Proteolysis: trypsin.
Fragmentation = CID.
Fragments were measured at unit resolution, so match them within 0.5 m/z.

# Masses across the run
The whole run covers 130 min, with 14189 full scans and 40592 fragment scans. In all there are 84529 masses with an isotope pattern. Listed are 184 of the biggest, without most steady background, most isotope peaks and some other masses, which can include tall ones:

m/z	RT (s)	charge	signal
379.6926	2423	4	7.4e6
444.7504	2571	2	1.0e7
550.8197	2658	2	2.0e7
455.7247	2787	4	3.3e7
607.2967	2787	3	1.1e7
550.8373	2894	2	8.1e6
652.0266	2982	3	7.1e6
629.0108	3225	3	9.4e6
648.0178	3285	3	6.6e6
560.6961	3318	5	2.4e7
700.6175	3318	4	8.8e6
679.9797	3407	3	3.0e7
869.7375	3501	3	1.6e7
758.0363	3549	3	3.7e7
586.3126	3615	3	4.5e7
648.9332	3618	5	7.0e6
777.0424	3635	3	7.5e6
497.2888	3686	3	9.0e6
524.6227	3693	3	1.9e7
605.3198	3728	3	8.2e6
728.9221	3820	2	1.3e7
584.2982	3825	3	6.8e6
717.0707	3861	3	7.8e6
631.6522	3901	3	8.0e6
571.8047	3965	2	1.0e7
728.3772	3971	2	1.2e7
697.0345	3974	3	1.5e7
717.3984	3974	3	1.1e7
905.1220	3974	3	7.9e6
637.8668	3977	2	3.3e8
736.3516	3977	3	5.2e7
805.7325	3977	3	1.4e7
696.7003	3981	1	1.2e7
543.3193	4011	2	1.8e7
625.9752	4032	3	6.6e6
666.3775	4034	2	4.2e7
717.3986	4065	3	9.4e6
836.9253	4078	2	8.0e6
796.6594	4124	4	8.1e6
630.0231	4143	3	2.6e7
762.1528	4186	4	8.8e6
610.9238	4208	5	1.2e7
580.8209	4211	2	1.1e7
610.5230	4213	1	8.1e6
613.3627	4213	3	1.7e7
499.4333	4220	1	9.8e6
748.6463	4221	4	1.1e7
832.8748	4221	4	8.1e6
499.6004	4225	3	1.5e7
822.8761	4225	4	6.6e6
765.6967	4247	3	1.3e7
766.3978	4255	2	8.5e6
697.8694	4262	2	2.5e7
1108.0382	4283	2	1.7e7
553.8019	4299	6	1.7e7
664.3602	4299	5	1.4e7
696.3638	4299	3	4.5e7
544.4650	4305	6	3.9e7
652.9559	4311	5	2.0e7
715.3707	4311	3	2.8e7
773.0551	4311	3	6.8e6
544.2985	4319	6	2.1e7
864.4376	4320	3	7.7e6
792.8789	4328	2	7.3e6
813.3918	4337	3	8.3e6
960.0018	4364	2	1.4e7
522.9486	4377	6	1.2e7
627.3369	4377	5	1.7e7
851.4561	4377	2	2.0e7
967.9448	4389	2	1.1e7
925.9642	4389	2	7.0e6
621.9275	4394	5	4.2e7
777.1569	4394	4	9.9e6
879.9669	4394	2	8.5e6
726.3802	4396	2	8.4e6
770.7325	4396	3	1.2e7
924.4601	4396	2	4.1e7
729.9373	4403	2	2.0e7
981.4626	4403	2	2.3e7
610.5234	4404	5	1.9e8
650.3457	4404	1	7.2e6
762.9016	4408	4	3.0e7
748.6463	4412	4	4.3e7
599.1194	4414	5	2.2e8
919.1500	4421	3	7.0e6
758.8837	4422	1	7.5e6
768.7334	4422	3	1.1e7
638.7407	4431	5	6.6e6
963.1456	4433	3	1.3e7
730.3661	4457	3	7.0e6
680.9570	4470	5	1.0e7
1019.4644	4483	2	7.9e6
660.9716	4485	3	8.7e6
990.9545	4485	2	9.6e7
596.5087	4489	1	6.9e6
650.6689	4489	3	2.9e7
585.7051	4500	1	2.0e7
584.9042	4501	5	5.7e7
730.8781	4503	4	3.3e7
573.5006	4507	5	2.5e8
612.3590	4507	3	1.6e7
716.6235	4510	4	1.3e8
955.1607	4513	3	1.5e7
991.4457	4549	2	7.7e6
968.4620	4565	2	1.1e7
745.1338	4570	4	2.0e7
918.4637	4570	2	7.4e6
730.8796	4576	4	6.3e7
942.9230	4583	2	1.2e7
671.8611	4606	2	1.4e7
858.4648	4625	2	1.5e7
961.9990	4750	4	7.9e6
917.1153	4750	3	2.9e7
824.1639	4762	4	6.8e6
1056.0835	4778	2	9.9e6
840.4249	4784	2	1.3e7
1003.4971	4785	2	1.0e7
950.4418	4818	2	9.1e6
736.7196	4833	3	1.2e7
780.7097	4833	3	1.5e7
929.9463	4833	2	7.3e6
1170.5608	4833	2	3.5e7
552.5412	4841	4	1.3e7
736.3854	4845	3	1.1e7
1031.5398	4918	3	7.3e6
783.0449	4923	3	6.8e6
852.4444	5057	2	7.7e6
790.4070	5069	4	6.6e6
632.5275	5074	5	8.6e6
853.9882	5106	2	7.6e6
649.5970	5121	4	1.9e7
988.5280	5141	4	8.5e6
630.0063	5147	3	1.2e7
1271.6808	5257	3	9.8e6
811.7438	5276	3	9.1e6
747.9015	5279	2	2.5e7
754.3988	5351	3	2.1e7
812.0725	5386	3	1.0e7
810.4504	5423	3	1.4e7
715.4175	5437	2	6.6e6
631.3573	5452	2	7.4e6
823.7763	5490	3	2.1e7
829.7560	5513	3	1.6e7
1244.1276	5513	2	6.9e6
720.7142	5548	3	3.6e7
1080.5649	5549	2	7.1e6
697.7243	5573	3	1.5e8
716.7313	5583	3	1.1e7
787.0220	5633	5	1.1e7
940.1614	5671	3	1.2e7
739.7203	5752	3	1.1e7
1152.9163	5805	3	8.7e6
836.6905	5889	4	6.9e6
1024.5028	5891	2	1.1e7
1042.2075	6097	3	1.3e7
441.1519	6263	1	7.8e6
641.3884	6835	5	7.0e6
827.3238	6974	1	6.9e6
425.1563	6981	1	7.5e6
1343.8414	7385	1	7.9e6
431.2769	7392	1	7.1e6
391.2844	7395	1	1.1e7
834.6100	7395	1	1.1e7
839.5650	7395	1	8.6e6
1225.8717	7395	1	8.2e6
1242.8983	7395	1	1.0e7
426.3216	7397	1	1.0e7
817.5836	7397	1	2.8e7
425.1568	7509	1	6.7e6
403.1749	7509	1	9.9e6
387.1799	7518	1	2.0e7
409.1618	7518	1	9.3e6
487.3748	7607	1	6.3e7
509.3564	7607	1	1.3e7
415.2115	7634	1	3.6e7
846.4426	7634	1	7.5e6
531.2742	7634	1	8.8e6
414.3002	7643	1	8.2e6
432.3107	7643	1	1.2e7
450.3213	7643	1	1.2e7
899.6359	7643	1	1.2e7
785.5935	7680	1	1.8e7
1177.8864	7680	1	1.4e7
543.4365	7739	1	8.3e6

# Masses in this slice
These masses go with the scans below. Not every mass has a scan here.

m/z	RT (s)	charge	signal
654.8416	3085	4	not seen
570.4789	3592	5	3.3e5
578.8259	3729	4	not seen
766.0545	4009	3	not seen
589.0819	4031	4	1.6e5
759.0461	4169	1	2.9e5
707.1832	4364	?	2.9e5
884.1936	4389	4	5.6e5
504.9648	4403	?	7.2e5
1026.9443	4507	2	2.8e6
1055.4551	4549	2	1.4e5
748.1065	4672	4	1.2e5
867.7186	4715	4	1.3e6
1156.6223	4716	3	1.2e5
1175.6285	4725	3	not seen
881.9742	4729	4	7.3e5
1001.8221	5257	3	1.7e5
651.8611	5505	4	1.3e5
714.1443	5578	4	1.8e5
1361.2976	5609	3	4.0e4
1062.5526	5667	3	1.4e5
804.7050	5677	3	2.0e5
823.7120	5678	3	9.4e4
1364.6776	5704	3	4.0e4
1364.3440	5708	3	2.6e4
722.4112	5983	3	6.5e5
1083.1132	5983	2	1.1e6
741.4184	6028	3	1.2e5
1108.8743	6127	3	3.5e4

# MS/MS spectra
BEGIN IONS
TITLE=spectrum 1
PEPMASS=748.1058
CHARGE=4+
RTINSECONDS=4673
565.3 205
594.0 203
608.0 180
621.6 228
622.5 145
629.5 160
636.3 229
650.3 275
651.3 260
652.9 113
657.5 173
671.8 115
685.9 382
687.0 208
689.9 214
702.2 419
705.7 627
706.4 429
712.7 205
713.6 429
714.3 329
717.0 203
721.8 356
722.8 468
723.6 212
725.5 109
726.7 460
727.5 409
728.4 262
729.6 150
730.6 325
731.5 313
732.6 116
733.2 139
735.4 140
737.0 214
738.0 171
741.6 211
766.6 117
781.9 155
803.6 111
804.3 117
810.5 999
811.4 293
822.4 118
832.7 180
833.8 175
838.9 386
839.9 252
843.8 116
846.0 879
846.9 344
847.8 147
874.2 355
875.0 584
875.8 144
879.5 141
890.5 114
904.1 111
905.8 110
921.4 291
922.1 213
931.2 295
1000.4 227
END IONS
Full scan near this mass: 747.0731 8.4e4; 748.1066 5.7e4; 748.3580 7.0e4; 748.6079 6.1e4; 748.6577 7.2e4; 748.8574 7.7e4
Proposed peptide: no reliable match

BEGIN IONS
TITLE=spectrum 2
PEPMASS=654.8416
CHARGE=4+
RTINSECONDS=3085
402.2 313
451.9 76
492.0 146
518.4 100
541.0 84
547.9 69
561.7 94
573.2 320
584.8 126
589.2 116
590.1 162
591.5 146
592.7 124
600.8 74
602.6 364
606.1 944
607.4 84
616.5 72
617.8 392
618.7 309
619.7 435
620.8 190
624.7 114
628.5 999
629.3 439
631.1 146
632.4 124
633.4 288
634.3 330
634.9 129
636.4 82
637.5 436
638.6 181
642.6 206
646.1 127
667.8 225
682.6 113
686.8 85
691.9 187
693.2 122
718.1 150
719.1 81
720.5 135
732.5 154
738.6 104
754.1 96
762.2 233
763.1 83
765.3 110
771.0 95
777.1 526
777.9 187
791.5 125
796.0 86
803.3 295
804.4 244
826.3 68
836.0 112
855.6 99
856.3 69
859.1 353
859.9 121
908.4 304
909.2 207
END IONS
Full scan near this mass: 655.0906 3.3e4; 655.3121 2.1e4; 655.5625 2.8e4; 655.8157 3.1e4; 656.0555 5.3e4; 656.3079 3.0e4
Proposed peptide: GQHVPGSPFQFTVGPLGEGGAH[Carbamidomethyl]KVR (50%) or GQHVPGSPFQFTVGPLGE[Carbamidomethyl]GGAHKVR (15%) or GQHVPGSPFQFTVGPLGEGGAHK[Carbamidomethyl]VR (5%)
Too few site-determining ions to place the modification firmly.
Matched peaks for the first candidate:
m/z 619.7: y17 3+
m/z 617.8: y12 2+
m/z 402.2: y3
m/z 642.6: b12 2+
m/z 691.9: b13 2+
m/z 718.1: y14 2+
m/z 720.5: b14 2+
m/z 791.5: y15 2+
m/z 518.4: b10 2+
m/z 855.6: y16 2+

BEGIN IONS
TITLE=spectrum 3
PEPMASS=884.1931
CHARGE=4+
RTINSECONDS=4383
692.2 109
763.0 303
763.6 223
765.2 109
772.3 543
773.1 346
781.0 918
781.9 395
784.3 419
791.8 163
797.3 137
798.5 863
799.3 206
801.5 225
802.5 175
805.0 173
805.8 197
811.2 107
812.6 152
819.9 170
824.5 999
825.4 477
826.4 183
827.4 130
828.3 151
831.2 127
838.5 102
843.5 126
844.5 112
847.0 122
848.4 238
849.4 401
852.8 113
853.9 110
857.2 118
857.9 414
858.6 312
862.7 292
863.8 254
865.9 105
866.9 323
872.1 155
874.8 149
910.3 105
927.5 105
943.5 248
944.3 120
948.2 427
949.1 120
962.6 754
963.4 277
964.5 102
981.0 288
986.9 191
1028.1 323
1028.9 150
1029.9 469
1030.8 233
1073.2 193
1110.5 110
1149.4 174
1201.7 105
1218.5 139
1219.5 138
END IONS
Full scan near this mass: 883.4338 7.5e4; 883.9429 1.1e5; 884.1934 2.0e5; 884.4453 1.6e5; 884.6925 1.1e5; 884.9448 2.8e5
Proposed peptide: IGFGAFVDKPVSPYMYISPPQAIKNPC[Carbamidomethyl]YNMK at M+1 (90%)
Matched peaks:
m/z 824.5: y14 2+
m/z 781.0: y13 2+
m/z 962.6: y16 2+
m/z 1029.9: y26 3+
m/z 866.9: y22 3+
m/z 1028.1: y17 2+
m/z 943.5: b17 2+
m/z 1218.5: b12
m/z 692.2: b7
m/z 1201.7: y20 2+ or b12-NH3

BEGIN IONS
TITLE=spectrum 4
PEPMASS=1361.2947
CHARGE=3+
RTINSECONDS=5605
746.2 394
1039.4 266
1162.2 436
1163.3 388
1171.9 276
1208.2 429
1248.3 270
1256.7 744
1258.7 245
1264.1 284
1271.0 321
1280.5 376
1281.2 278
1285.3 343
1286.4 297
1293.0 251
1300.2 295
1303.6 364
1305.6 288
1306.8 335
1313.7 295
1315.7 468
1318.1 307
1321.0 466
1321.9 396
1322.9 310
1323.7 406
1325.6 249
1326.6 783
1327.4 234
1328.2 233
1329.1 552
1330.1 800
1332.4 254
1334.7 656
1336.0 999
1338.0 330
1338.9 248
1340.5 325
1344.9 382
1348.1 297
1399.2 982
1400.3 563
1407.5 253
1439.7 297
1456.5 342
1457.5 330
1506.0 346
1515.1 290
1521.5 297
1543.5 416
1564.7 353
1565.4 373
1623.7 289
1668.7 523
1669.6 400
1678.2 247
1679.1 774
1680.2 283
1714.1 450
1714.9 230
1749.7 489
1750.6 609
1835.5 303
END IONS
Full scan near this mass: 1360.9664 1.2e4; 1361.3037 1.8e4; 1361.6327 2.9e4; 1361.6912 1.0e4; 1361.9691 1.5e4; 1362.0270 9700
Proposed peptide: no reliable match

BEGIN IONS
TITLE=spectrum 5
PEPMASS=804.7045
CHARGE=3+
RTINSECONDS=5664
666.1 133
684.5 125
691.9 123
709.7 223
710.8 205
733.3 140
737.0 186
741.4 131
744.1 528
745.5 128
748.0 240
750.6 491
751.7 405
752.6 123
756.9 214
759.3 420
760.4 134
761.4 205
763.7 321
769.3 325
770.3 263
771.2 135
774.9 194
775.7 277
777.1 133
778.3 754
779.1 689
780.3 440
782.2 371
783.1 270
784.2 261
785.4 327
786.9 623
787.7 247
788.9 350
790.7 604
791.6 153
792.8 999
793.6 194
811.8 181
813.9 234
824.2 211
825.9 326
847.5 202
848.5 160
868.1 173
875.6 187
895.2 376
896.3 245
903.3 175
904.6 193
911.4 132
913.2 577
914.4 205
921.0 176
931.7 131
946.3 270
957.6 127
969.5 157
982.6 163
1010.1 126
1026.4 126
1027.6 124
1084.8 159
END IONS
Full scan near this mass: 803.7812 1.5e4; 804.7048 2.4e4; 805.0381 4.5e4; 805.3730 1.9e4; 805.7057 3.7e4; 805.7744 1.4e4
Proposed peptide: GSTDNLMDDIERAVDDGVNTFK (90%)
Matched peaks:
m/z 913.2: y16 2+
m/z 759.3: b14 2+
m/z 895.2: y8
m/z 896.3: y8 iso1
m/z 847.5: y15 2+
m/z 969.5: y17 2+

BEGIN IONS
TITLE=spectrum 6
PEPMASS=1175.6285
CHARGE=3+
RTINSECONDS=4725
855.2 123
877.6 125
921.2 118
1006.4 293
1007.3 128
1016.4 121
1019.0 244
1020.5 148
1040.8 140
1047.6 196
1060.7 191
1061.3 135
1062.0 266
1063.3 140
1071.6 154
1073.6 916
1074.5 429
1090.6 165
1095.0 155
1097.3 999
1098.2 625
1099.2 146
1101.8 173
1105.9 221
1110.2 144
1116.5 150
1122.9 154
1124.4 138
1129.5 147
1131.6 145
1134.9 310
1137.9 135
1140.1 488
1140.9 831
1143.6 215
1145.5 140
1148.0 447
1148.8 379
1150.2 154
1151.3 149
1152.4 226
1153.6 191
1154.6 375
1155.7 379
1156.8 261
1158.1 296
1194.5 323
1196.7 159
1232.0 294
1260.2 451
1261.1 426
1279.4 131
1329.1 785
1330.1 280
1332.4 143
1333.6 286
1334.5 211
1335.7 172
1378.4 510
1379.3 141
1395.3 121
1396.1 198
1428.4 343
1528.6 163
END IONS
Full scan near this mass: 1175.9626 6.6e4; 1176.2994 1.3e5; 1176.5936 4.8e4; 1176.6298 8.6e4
Proposed peptide: [Carbamidomethyl]-GENLSLVVHGPGDIRLENYPIPELGPNDVLLK (25%) or GE[Carbamidomethyl]NLSLVVHGPGDIRLENYPIPELGPNDVLLK (5%)
Too few site-determining ions to place the modification firmly.
Matched peaks for the first candidate:
m/z 1097.3: y19 2+ or y10
m/z 1329.1: y24 2+
m/z 1378.4: y25 2+
m/z 1260.2: y23 2+
m/z 1154.6: y20 2+
m/z 1194.5: y11
m/z 1006.4: b9
m/z 1332.4: b13
m/z 1040.8: y18 2+
m/z 1063.3: b10
m/z 1007.3: b9 iso1
m/z 855.2: y8

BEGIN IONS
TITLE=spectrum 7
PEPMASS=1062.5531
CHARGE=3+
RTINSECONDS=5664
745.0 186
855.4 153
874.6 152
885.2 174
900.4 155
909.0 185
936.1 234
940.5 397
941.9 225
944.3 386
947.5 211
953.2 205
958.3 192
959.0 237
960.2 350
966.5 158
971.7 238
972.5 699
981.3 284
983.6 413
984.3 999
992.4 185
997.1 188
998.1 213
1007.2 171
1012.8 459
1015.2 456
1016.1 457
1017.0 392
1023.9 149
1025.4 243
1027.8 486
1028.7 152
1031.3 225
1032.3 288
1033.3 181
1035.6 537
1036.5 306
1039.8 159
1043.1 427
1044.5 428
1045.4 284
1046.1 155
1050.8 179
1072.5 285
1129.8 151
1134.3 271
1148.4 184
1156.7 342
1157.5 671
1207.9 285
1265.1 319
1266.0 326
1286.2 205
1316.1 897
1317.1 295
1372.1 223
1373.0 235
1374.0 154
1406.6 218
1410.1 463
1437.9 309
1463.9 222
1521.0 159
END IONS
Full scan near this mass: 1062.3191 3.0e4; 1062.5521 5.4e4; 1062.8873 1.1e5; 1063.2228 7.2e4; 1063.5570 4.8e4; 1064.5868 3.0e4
Proposed peptide: EALELTDTGLLSGSEERVQVALEELQDLK (99%)
Matched peaks:
m/z 1316.1: y24 2+
m/z 972.5: y17 2+
m/z 1157.5: y10
m/z 1015.2: b19 2+ or y18 2+
m/z 1156.7: b22 2+ or b11
m/z 1265.1: y23 2+
m/z 1207.9: y22 2+
m/z 1072.5: y19 2+
m/z 1025.4: b10-H2O
m/z 941.9: b18-H2O 2+
m/z 1372.1: y25 2+
m/z 1463.9: b27 2+
m/z 1406.6: b26 2+
m/z 958.3: y26 3+
m/z 900.4: y15 2+
m/z 855.4: b8-H2O

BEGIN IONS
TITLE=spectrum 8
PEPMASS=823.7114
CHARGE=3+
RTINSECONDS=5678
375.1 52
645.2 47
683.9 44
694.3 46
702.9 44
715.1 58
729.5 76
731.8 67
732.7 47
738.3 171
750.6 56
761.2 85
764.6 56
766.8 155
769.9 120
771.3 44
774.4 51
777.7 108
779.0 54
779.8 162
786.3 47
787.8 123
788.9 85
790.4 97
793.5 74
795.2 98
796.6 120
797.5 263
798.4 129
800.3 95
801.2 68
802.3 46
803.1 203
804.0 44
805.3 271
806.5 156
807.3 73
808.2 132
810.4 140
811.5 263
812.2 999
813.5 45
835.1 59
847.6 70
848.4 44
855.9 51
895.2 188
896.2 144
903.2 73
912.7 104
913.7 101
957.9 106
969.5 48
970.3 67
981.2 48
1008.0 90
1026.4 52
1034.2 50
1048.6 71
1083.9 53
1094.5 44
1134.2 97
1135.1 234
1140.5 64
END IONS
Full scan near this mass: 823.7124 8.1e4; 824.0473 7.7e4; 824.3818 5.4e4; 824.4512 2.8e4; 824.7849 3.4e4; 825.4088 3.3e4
Relative to scan 5, the neutral mass is about 57.02 Da heavier. Recurring here: scan 5's y8, y15 2+ and y17 2+. Shifted by that mass, divided by the ion's charge: that scan's b14 2+ to 787.8.
Proposed peptide: [Carbamidomethyl]-GSTDNLMDDIERAVDDGVNTFK (60%)
Matched peaks:
m/z 895.2: y8
m/z 738.3: b13 2+
m/z 787.8: b14 2+
m/z 847.6: y15 2+
m/z 1026.4: y18 2+
m/z 969.5: y17 2+
m/z 645.2: b6
m/z 702.9: b12 2+

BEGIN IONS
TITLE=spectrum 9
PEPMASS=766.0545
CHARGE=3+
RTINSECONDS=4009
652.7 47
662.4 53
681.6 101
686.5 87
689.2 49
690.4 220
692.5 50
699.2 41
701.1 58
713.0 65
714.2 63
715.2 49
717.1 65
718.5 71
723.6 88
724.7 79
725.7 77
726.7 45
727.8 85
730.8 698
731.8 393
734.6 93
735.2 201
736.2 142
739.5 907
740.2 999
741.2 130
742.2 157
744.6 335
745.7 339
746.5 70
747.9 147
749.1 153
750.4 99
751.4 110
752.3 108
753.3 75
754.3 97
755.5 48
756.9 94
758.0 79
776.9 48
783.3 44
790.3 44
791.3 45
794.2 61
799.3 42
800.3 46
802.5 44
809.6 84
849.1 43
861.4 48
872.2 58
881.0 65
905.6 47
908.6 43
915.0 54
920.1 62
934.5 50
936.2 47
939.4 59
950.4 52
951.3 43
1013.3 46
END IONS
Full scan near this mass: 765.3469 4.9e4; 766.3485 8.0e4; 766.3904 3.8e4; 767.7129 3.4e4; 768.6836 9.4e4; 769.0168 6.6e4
Proposed peptide: not identified

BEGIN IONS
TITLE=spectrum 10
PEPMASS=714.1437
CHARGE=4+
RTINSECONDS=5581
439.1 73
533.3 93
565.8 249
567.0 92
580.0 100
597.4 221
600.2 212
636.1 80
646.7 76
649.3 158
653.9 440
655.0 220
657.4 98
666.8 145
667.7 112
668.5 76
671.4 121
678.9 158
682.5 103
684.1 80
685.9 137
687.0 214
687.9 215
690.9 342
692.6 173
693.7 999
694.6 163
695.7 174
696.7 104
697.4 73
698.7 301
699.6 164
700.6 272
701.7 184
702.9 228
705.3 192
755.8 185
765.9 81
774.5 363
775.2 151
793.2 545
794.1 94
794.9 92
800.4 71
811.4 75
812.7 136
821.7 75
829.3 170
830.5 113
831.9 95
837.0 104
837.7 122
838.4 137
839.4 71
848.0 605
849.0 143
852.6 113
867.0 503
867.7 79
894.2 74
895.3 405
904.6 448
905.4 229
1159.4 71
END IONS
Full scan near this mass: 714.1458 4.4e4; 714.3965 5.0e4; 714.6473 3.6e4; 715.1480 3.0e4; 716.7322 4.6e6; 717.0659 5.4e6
Proposed peptide: AAISNKITSC[Carbamidomethyl]IFQLLQEAGIKTAFTK (90%)
Matched peaks:
m/z 848.0: y15 2+
m/z 867.0: y23 3+
m/z 904.6: y16 2+ or y24 3+
m/z 653.9: b12 2+ or y12 2+
m/z 895.3: b16 2+
m/z 774.5: y14 2+ or b14 2+
m/z 698.7: b7
m/z 699.6: b7 iso1
m/z 1159.4: b11

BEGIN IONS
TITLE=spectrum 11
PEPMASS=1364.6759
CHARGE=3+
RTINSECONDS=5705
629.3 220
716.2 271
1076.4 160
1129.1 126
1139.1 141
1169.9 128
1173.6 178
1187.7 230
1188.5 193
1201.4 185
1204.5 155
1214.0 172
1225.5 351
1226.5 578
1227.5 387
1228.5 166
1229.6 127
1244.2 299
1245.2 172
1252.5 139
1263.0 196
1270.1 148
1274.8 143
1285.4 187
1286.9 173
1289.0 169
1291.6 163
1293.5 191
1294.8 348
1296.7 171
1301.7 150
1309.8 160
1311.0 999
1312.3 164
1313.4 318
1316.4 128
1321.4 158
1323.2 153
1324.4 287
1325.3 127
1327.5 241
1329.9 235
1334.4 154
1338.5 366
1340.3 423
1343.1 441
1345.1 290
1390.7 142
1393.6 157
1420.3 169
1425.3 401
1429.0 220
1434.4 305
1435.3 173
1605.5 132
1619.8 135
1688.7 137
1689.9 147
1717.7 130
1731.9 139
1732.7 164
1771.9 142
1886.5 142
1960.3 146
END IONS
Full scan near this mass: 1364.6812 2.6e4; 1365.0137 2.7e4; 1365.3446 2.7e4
Proposed peptide: STSPPSERPLSSSEGLESDFLAVLTDYPSPDISPPIFR at M+1 (40%)
Matched peaks:
m/z 1226.5: b12
m/z 1343.1: b26-H2O 2+
m/z 1227.5: b12 iso1
m/z 1225.5: y11
m/z 1294.8: b25 2+
m/z 1313.4: b13
m/z 1244.2: b24 2+
m/z 716.2: y6
m/z 1187.7: b23 2+
m/z 629.3: y5
m/z 1296.7: y23 2+
m/z 1301.7: y36 3+
m/z 1731.9: b33 2+
m/z 1688.7: b32 2+
m/z 1717.7: y15
m/z 1129.1: b22-H2O 2+

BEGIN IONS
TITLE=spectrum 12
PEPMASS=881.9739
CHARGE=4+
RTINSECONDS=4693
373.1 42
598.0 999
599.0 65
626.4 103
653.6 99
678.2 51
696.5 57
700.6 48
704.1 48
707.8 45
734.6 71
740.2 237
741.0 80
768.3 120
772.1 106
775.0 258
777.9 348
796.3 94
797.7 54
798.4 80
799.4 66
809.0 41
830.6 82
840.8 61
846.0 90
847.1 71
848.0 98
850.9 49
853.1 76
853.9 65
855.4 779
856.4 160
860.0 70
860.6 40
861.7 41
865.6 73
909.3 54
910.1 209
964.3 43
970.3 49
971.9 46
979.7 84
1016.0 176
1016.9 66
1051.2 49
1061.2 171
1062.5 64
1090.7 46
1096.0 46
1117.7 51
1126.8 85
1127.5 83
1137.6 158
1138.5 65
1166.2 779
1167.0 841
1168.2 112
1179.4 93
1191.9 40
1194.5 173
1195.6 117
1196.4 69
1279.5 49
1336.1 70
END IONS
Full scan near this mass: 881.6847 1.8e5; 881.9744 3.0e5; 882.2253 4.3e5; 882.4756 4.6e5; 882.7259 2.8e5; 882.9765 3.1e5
Proposed peptide: unidentified

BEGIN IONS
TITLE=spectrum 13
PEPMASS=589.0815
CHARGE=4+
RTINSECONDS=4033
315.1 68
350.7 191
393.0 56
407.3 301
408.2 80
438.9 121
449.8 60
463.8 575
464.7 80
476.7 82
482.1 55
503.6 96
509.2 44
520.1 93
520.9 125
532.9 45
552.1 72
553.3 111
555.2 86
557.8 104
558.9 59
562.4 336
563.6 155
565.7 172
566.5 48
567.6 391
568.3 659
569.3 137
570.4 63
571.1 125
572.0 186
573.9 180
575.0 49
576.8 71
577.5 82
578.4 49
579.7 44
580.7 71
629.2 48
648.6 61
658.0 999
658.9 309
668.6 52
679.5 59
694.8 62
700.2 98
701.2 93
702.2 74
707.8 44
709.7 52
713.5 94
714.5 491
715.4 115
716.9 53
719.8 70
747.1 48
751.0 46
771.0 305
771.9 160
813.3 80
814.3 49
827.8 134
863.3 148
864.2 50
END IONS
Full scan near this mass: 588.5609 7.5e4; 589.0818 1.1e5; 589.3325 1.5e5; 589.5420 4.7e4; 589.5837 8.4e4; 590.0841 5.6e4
Proposed peptide: RHM[Carbamidomethyl]FALLLPNISDASIELKK (45%) or RH[Carbamidomethyl]MFALLLPNISDASIELKK (15%) or [Carbamidomethyl]-RHMFALLLPNISDASIELKK (5%)
Too few site-determining ions to place the modification firmly.
Matched peaks for the first candidate:
m/z 658.0: y12 2+
m/z 463.8: b7 2+
m/z 714.5: y13 2+
m/z 771.0: y14 2+
m/z 407.3: b6 2+
m/z 350.7: b5 2+
m/z 863.3: y16 2+
m/z 827.8: y15 2+
m/z 700.2: b5
m/z 482.1: b3
m/z 629.2: b4

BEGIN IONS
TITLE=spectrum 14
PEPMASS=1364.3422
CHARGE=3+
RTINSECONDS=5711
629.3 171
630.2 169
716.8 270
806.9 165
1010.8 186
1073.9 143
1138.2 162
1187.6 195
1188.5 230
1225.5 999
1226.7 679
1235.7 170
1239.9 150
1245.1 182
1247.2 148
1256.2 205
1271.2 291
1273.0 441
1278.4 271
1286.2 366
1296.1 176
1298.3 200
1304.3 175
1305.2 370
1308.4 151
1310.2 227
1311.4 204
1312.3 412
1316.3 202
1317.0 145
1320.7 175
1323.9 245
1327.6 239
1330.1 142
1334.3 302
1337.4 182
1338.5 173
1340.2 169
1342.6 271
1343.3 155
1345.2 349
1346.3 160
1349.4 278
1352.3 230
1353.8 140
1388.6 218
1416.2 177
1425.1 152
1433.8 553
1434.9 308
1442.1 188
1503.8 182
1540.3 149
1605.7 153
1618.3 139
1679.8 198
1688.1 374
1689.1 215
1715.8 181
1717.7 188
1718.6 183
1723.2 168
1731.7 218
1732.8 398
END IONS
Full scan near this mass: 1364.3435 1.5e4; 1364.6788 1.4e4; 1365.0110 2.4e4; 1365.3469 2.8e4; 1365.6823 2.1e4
Proposed peptide: STSPPSERPLSSSEGLESDFLAVLTDYPSPDISPPIFR (60%)
Matched peaks:
m/z 1225.5: y11
m/z 1273.0: y35 3+
m/z 1688.1: b32 2+
m/z 1352.3: b26 2+
m/z 1731.7: b33 2+
m/z 1388.6: y12
m/z 1187.6: b23 2+
m/z 1717.7: y15
m/z 1718.6: y15 iso1
m/z 1503.8: y13
m/z 629.3: y5
m/z 806.9: b16 2+
m/z 1138.2: b22 2+
m/z 1343.3: b26-H2O 2+

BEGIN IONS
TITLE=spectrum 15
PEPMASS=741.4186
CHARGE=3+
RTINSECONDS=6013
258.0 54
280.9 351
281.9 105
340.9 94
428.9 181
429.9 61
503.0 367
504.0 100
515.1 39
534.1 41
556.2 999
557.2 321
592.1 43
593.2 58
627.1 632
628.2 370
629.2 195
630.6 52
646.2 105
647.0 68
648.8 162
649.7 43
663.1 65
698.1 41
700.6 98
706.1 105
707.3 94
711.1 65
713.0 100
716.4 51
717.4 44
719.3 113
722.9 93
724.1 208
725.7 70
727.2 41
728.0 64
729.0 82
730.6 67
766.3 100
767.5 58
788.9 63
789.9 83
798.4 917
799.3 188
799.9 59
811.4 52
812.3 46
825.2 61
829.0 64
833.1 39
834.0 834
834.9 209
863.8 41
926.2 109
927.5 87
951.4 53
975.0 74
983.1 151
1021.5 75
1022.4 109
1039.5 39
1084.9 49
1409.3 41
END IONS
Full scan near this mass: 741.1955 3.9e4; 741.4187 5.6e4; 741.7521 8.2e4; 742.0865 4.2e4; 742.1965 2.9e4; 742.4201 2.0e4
Proposed peptide: [Carbamidomethyl]-SISTSLPVLDLIDAIAPNAVR (35%)
Matched peaks:
m/z 556.2: y5
m/z 798.4: b15 2+
m/z 834.0: b16 2+
m/z 627.1: y6
m/z 557.2: y5 iso1
m/z 648.8: b12 2+
m/z 983.1: y19 2+
m/z 1022.4: y10-NH3
m/z 926.2: y9
m/z 706.1: b13 2+
m/z 646.2: b6
m/z 1021.5: y10-H2O
m/z 975.0: b19 2+
m/z 788.9: y15 2+
m/z 258.0: b2
m/z 811.4: y8
m/z 592.1: b11 2+
m/z 515.1: b5-H2O

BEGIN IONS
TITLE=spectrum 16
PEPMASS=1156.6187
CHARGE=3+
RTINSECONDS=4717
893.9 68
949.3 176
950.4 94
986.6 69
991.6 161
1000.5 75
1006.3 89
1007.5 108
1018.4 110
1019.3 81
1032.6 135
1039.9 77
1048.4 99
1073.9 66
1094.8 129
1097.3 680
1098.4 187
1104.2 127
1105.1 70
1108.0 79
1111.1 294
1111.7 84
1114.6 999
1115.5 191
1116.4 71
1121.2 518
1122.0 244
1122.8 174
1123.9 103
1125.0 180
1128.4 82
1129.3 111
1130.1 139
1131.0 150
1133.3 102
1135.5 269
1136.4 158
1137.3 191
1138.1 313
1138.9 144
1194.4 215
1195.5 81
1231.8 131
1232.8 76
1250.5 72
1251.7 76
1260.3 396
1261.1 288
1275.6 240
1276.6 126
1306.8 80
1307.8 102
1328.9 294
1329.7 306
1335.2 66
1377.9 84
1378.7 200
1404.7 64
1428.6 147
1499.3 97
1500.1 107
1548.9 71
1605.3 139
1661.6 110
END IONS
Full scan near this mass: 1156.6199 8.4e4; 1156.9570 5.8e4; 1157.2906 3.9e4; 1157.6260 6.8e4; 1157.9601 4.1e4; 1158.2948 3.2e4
Proposed peptide: GENLSLVVHGPGDIRLENYPIPELGPNDVLLK (90%)
Matched peaks:
m/z 1097.3: y10 or y19 2+
m/z 1260.3: y23 2+
m/z 1138.1: b21 2+
m/z 1328.9: y24 2+
m/z 1275.6: b13
m/z 1194.4: y11
m/z 949.3: b9
m/z 1032.6: b19 2+ or b29 3+
m/z 1231.8: y22 2+
m/z 1094.8: y30 3+
m/z 1276.6: b13 iso1
m/z 950.4: b9 iso1
m/z 1006.3: b10
m/z 1195.5: y11 iso1
m/z 1108.0: b31 3+
m/z 1250.5: b23 2+
m/z 893.9: b17 2+
m/z 1404.7: y13

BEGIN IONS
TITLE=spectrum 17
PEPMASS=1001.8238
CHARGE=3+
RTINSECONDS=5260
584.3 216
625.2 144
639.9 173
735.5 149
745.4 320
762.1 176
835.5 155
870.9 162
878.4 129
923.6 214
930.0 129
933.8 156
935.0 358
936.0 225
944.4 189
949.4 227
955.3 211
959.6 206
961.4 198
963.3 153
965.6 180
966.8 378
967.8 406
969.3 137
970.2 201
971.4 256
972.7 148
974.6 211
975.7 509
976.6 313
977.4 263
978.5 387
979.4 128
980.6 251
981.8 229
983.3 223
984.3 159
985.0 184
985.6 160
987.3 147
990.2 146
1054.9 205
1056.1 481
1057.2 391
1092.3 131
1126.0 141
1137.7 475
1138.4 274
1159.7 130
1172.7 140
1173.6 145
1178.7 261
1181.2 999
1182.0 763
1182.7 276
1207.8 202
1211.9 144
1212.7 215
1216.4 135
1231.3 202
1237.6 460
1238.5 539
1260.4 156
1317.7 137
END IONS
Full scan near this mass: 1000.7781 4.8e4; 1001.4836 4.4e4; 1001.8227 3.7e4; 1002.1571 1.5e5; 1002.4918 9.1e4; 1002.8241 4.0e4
Proposed peptide: EASELLSYLQEAFQVQPEEHQQMLR (90%)
Matched peaks:
m/z 1181.2: y19 2+
m/z 1056.1: y17 2+
m/z 1137.7: y18 2+
m/z 1237.6: y20 2+
m/z 967.8: b17 2+
m/z 762.1: y12 2+
m/z 870.9: y14 2+
m/z 835.5: y13 2+
m/z 625.2: b6-H2O

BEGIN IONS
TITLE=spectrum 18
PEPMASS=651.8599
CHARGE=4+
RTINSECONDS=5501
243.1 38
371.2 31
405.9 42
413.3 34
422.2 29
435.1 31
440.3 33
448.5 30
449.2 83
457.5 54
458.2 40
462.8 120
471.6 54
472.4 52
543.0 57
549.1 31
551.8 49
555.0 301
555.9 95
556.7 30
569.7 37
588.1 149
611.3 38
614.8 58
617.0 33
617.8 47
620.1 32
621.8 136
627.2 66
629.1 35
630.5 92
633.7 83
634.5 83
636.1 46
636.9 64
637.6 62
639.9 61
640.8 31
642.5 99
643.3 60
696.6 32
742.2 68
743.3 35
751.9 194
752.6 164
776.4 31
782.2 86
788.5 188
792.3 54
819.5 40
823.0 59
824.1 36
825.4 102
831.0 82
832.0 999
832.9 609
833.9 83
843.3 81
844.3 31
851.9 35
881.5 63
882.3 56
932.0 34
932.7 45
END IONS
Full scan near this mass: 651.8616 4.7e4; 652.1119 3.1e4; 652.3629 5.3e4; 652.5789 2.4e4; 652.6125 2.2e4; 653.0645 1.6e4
Proposed peptide: IEKELETVC[Carbamidomethyl]N[Deamidated]DVLALLDKFLIK (70%)
Matched peaks:
m/z 832.0: y14 2+
m/z 555.0: y14 3+
m/z 751.9: y13 2+
m/z 788.5: y20 3+
m/z 588.1: y15 3+
m/z 621.8: y16 3+
m/z 825.4: b7-H2O or y21-H2O 3+
m/z 630.5: y5-H2O
m/z 843.3: b7
m/z 742.2: b6
m/z 636.9: y11 2+
m/z 881.5: y15 2+
m/z 243.1: b2
m/z 743.3: b6 iso1
m/z 932.0: y16 2+
m/z 371.2: b3
m/z 844.3: b7 iso1

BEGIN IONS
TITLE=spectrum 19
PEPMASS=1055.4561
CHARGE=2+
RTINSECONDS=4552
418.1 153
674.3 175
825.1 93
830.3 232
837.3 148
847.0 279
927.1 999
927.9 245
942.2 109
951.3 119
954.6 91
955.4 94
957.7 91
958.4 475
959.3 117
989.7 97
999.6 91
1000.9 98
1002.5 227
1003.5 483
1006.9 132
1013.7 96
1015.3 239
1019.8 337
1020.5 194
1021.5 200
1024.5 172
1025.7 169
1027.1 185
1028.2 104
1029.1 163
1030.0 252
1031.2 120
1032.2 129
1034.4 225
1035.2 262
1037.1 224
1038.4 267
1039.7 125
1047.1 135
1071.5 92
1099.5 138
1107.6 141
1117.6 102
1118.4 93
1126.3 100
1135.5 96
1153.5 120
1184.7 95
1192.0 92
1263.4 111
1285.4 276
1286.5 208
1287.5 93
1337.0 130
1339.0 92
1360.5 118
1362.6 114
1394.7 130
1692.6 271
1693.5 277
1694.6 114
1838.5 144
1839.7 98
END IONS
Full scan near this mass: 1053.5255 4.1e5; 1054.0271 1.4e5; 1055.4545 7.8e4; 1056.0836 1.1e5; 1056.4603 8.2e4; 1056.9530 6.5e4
Proposed peptide: [Carbamidomethyl]-SLC[Carbamidomethyl]PFYGEDFYC[Carbamidomethyl]EIPR (75%)
Matched peaks:
m/z 927.1: y14 2+
m/z 847.0: y13 2+
m/z 1693.5: y13 iso1
m/z 1285.4: y10
m/z 1692.6: y13
m/z 1286.5: y10 iso1
m/z 674.3: y5
m/z 418.1: b3
m/z 837.3: y6
m/z 1838.5: b14
m/z 1099.5: y8
m/z 1126.3: b9
m/z 1839.7: b14 iso1
m/z 825.1: b6

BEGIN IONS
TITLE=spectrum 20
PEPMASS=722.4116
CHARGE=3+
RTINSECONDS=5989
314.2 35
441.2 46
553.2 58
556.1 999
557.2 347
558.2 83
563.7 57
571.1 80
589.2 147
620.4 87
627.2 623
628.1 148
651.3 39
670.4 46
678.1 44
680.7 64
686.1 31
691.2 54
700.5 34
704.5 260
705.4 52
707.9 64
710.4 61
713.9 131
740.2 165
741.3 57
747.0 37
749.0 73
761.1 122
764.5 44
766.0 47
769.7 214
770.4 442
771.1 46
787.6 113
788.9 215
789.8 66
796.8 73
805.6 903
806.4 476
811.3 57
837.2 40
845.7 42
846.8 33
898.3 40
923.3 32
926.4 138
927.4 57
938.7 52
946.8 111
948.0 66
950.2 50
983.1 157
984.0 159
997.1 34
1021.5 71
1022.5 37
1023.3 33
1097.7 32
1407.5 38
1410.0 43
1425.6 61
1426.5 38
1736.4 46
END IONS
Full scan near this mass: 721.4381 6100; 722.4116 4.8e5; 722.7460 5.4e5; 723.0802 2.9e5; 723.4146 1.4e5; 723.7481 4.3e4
Proposed peptide: SISTSLPVLDLIDAIAPNAVR (99%)
Matched peaks:
m/z 556.1: y5
m/z 805.6: b16 2+
m/z 627.2: y6
m/z 770.4: b15 2+
m/z 557.2: y5 iso1
m/z 704.5: b14-H2O 2+
m/z 788.9: y15 2+
m/z 740.2: y7 or y14 2+
m/z 983.1: y19 2+
m/z 628.1: y6 iso1
m/z 589.2: b6
m/z 926.4: y9
m/z 713.9: b14 2+
m/z 761.1: b15-H2O 2+
m/z 946.8: b19 2+
m/z 620.4: b12 2+
m/z 571.1: b6-H2O
m/z 1021.5: y10-H2O
m/z 1425.6: b14
m/z 927.4: y9 iso1
m/z 811.3: y8
m/z 563.7: b11 2+
m/z 691.2: y13 2+
m/z 441.2: y4-H2O
m/z 898.3: b9
m/z 1426.5: b14 iso1
m/z 1407.5: b14-H2O
m/z 1022.5: y10-H2O iso1
m/z 314.2: y6 2+

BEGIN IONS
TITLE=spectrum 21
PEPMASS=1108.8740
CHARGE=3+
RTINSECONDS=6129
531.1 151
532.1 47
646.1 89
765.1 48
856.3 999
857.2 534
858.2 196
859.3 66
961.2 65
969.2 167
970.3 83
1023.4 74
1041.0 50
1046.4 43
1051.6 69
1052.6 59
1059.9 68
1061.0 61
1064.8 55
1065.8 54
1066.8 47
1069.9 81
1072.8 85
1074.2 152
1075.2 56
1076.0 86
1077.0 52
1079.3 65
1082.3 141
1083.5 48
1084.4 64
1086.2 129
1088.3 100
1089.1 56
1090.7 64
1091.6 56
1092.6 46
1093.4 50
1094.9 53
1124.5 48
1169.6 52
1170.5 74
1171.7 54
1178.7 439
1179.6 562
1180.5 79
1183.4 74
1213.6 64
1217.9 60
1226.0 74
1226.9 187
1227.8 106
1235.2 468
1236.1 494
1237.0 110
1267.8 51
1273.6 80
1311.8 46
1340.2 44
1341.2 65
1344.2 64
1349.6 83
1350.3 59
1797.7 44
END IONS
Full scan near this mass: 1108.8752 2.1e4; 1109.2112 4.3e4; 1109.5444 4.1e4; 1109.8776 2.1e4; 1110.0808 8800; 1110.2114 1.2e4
Proposed peptide: ELGFSSNLLC[Carbamidomethyl]SSC[Carbamidomethyl]DLLGQFNLLPLDPVC[Carbamidomethyl]R (90%)
Matched peaks:
m/z 856.3: y7
m/z 857.2: y7 iso1
m/z 1235.2: b22 2+
m/z 1178.7: b21 2+
m/z 969.2: y8
m/z 531.1: y4
m/z 1082.3: y9
m/z 646.1: y5
m/z 970.3: y8 iso1
m/z 1226.0: b22-H2O 2+
m/z 961.2: b9
m/z 1064.8: b19 2+
m/z 1083.5: y9 iso1
m/z 532.1: y4 iso1
m/z 1340.2: b24 2+

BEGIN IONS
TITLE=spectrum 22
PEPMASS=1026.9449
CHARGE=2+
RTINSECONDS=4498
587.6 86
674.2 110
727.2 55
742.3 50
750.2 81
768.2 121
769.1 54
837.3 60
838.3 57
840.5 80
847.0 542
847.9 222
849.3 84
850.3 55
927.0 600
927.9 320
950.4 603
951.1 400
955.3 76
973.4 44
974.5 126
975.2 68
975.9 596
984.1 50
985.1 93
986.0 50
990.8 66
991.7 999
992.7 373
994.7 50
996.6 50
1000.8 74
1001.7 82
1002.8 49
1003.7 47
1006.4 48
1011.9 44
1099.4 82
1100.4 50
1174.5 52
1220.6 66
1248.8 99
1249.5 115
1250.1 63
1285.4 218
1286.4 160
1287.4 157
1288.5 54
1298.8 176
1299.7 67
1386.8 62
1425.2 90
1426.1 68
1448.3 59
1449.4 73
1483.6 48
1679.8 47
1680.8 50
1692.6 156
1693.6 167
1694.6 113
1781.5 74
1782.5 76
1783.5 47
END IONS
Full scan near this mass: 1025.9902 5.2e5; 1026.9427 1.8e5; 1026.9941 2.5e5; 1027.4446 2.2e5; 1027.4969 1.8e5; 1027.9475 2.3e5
Proposed peptide: SLC[Carbamidomethyl]PFYGEDFYC[Carbamidomethyl]EIPR (99%)
Matched peaks:
m/z 927.0: y14 2+
m/z 847.0: y13 2+
m/z 1285.4: y10
m/z 1693.6: y13 iso1
m/z 1286.4: y10 iso1
m/z 1692.6: y13
m/z 974.5: y15-H2O 2+
m/z 768.2: b6
m/z 674.2: y5
m/z 1099.4: y8
m/z 750.2: b6-H2O
m/z 1782.5: b14 iso1
m/z 1781.5: b14
m/z 837.3: y6
m/z 1448.3: y11
m/z 769.1: b6 iso1
m/z 984.1: y7
m/z 1100.4: y8 iso1

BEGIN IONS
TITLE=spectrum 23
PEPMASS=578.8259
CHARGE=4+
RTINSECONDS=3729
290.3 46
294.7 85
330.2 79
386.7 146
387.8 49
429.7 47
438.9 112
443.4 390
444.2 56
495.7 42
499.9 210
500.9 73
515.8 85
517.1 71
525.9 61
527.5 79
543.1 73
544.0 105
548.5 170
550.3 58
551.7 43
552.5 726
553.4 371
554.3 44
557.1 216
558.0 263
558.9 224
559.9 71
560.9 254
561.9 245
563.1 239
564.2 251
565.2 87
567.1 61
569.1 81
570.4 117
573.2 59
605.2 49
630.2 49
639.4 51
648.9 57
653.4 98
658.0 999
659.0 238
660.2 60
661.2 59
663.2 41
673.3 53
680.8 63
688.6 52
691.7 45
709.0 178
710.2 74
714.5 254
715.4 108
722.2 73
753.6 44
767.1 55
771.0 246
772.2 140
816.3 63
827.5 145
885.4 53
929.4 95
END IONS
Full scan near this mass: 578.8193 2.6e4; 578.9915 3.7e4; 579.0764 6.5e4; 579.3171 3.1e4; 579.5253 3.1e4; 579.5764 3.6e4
Proposed peptide: RHM[Oxidation]FALLLPNISDASIELKK (98%)
Matched peaks:
m/z 658.0: y12 2+
m/z 552.5: y10 2+
m/z 443.4: b7 2+
m/z 714.5: y13 2+
m/z 771.0: y14 2+
m/z 499.9: b8 2+
m/z 548.5: b9 2+
m/z 386.7: b6 2+
m/z 827.5: y15 2+
m/z 294.7: b4 2+

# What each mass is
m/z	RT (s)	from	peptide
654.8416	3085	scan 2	GQHVPGSPFQFTVGPLGEGGAH[Carbamidomethyl]KVR (only a guess)
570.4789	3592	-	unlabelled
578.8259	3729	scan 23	RHM[Oxidation]FALLLPNISDASIELKK
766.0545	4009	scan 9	unlabelled
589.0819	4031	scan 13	RHM[Carbamidomethyl]FALLLPNISDASIELKK (only a guess)
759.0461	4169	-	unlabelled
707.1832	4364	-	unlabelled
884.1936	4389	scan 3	IGFGAFVDKPVSPYMYISPPQAIKNPC[Carbamidomethyl]YNMK at M+1
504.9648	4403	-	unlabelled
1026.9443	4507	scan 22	SLC[Carbamidomethyl]PFYGEDFYC[Carbamidomethyl]EIPR
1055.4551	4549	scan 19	[Carbamidomethyl]-SLC[Carbamidomethyl]PFYGEDFYC[Carbamidomethyl]EIPR (uncertain)
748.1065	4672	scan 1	unlabelled
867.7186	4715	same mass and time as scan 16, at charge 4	GENLSLVVHGPGDIRLENYPIPELGPNDVLLK
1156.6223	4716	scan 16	GENLSLVVHGPGDIRLENYPIPELGPNDVLLK
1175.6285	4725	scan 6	[Carbamidomethyl]-GENLSLVVHGPGDIRLENYPIPELGPNDVLLK (only a guess)
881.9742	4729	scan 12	unlabelled
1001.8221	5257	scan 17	EASELLSYLQEAFQVQPEEHQQMLR
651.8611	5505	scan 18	IEKELETVC[Carbamidomethyl]N[Deamidated]DVLALLDKFLIK (uncertain)
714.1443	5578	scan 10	AAISNKITSC[Carbamidomethyl]IFQLLQEAGIKTAFTK
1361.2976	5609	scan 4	unlabelled
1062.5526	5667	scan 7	EALELTDTGLLSGSEERVQVALEELQDLK
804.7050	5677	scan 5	GSTDNLMDDIERAVDDGVNTFK
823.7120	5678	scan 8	[Carbamidomethyl]-GSTDNLMDDIERAVDDGVNTFK (uncertain)
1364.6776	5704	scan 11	STSPPSERPLSSSEGLESDFLAVLTDYPSPDISPPIFR at M+1 (only a guess)
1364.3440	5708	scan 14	STSPPSERPLSSSEGLESDFLAVLTDYPSPDISPPIFR (uncertain)
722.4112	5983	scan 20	SISTSLPVLDLIDAIAPNAVR
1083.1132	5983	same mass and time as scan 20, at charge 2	SISTSLPVLDLIDAIAPNAVR
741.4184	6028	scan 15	[Carbamidomethyl]-SISTSLPVLDLIDAIAPNAVR (only a guess)
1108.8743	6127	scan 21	ELGFSSNLLC[Carbamidomethyl]SSC[Carbamidomethyl]DLLGQFNLLPLDPVC[Carbamidomethyl]R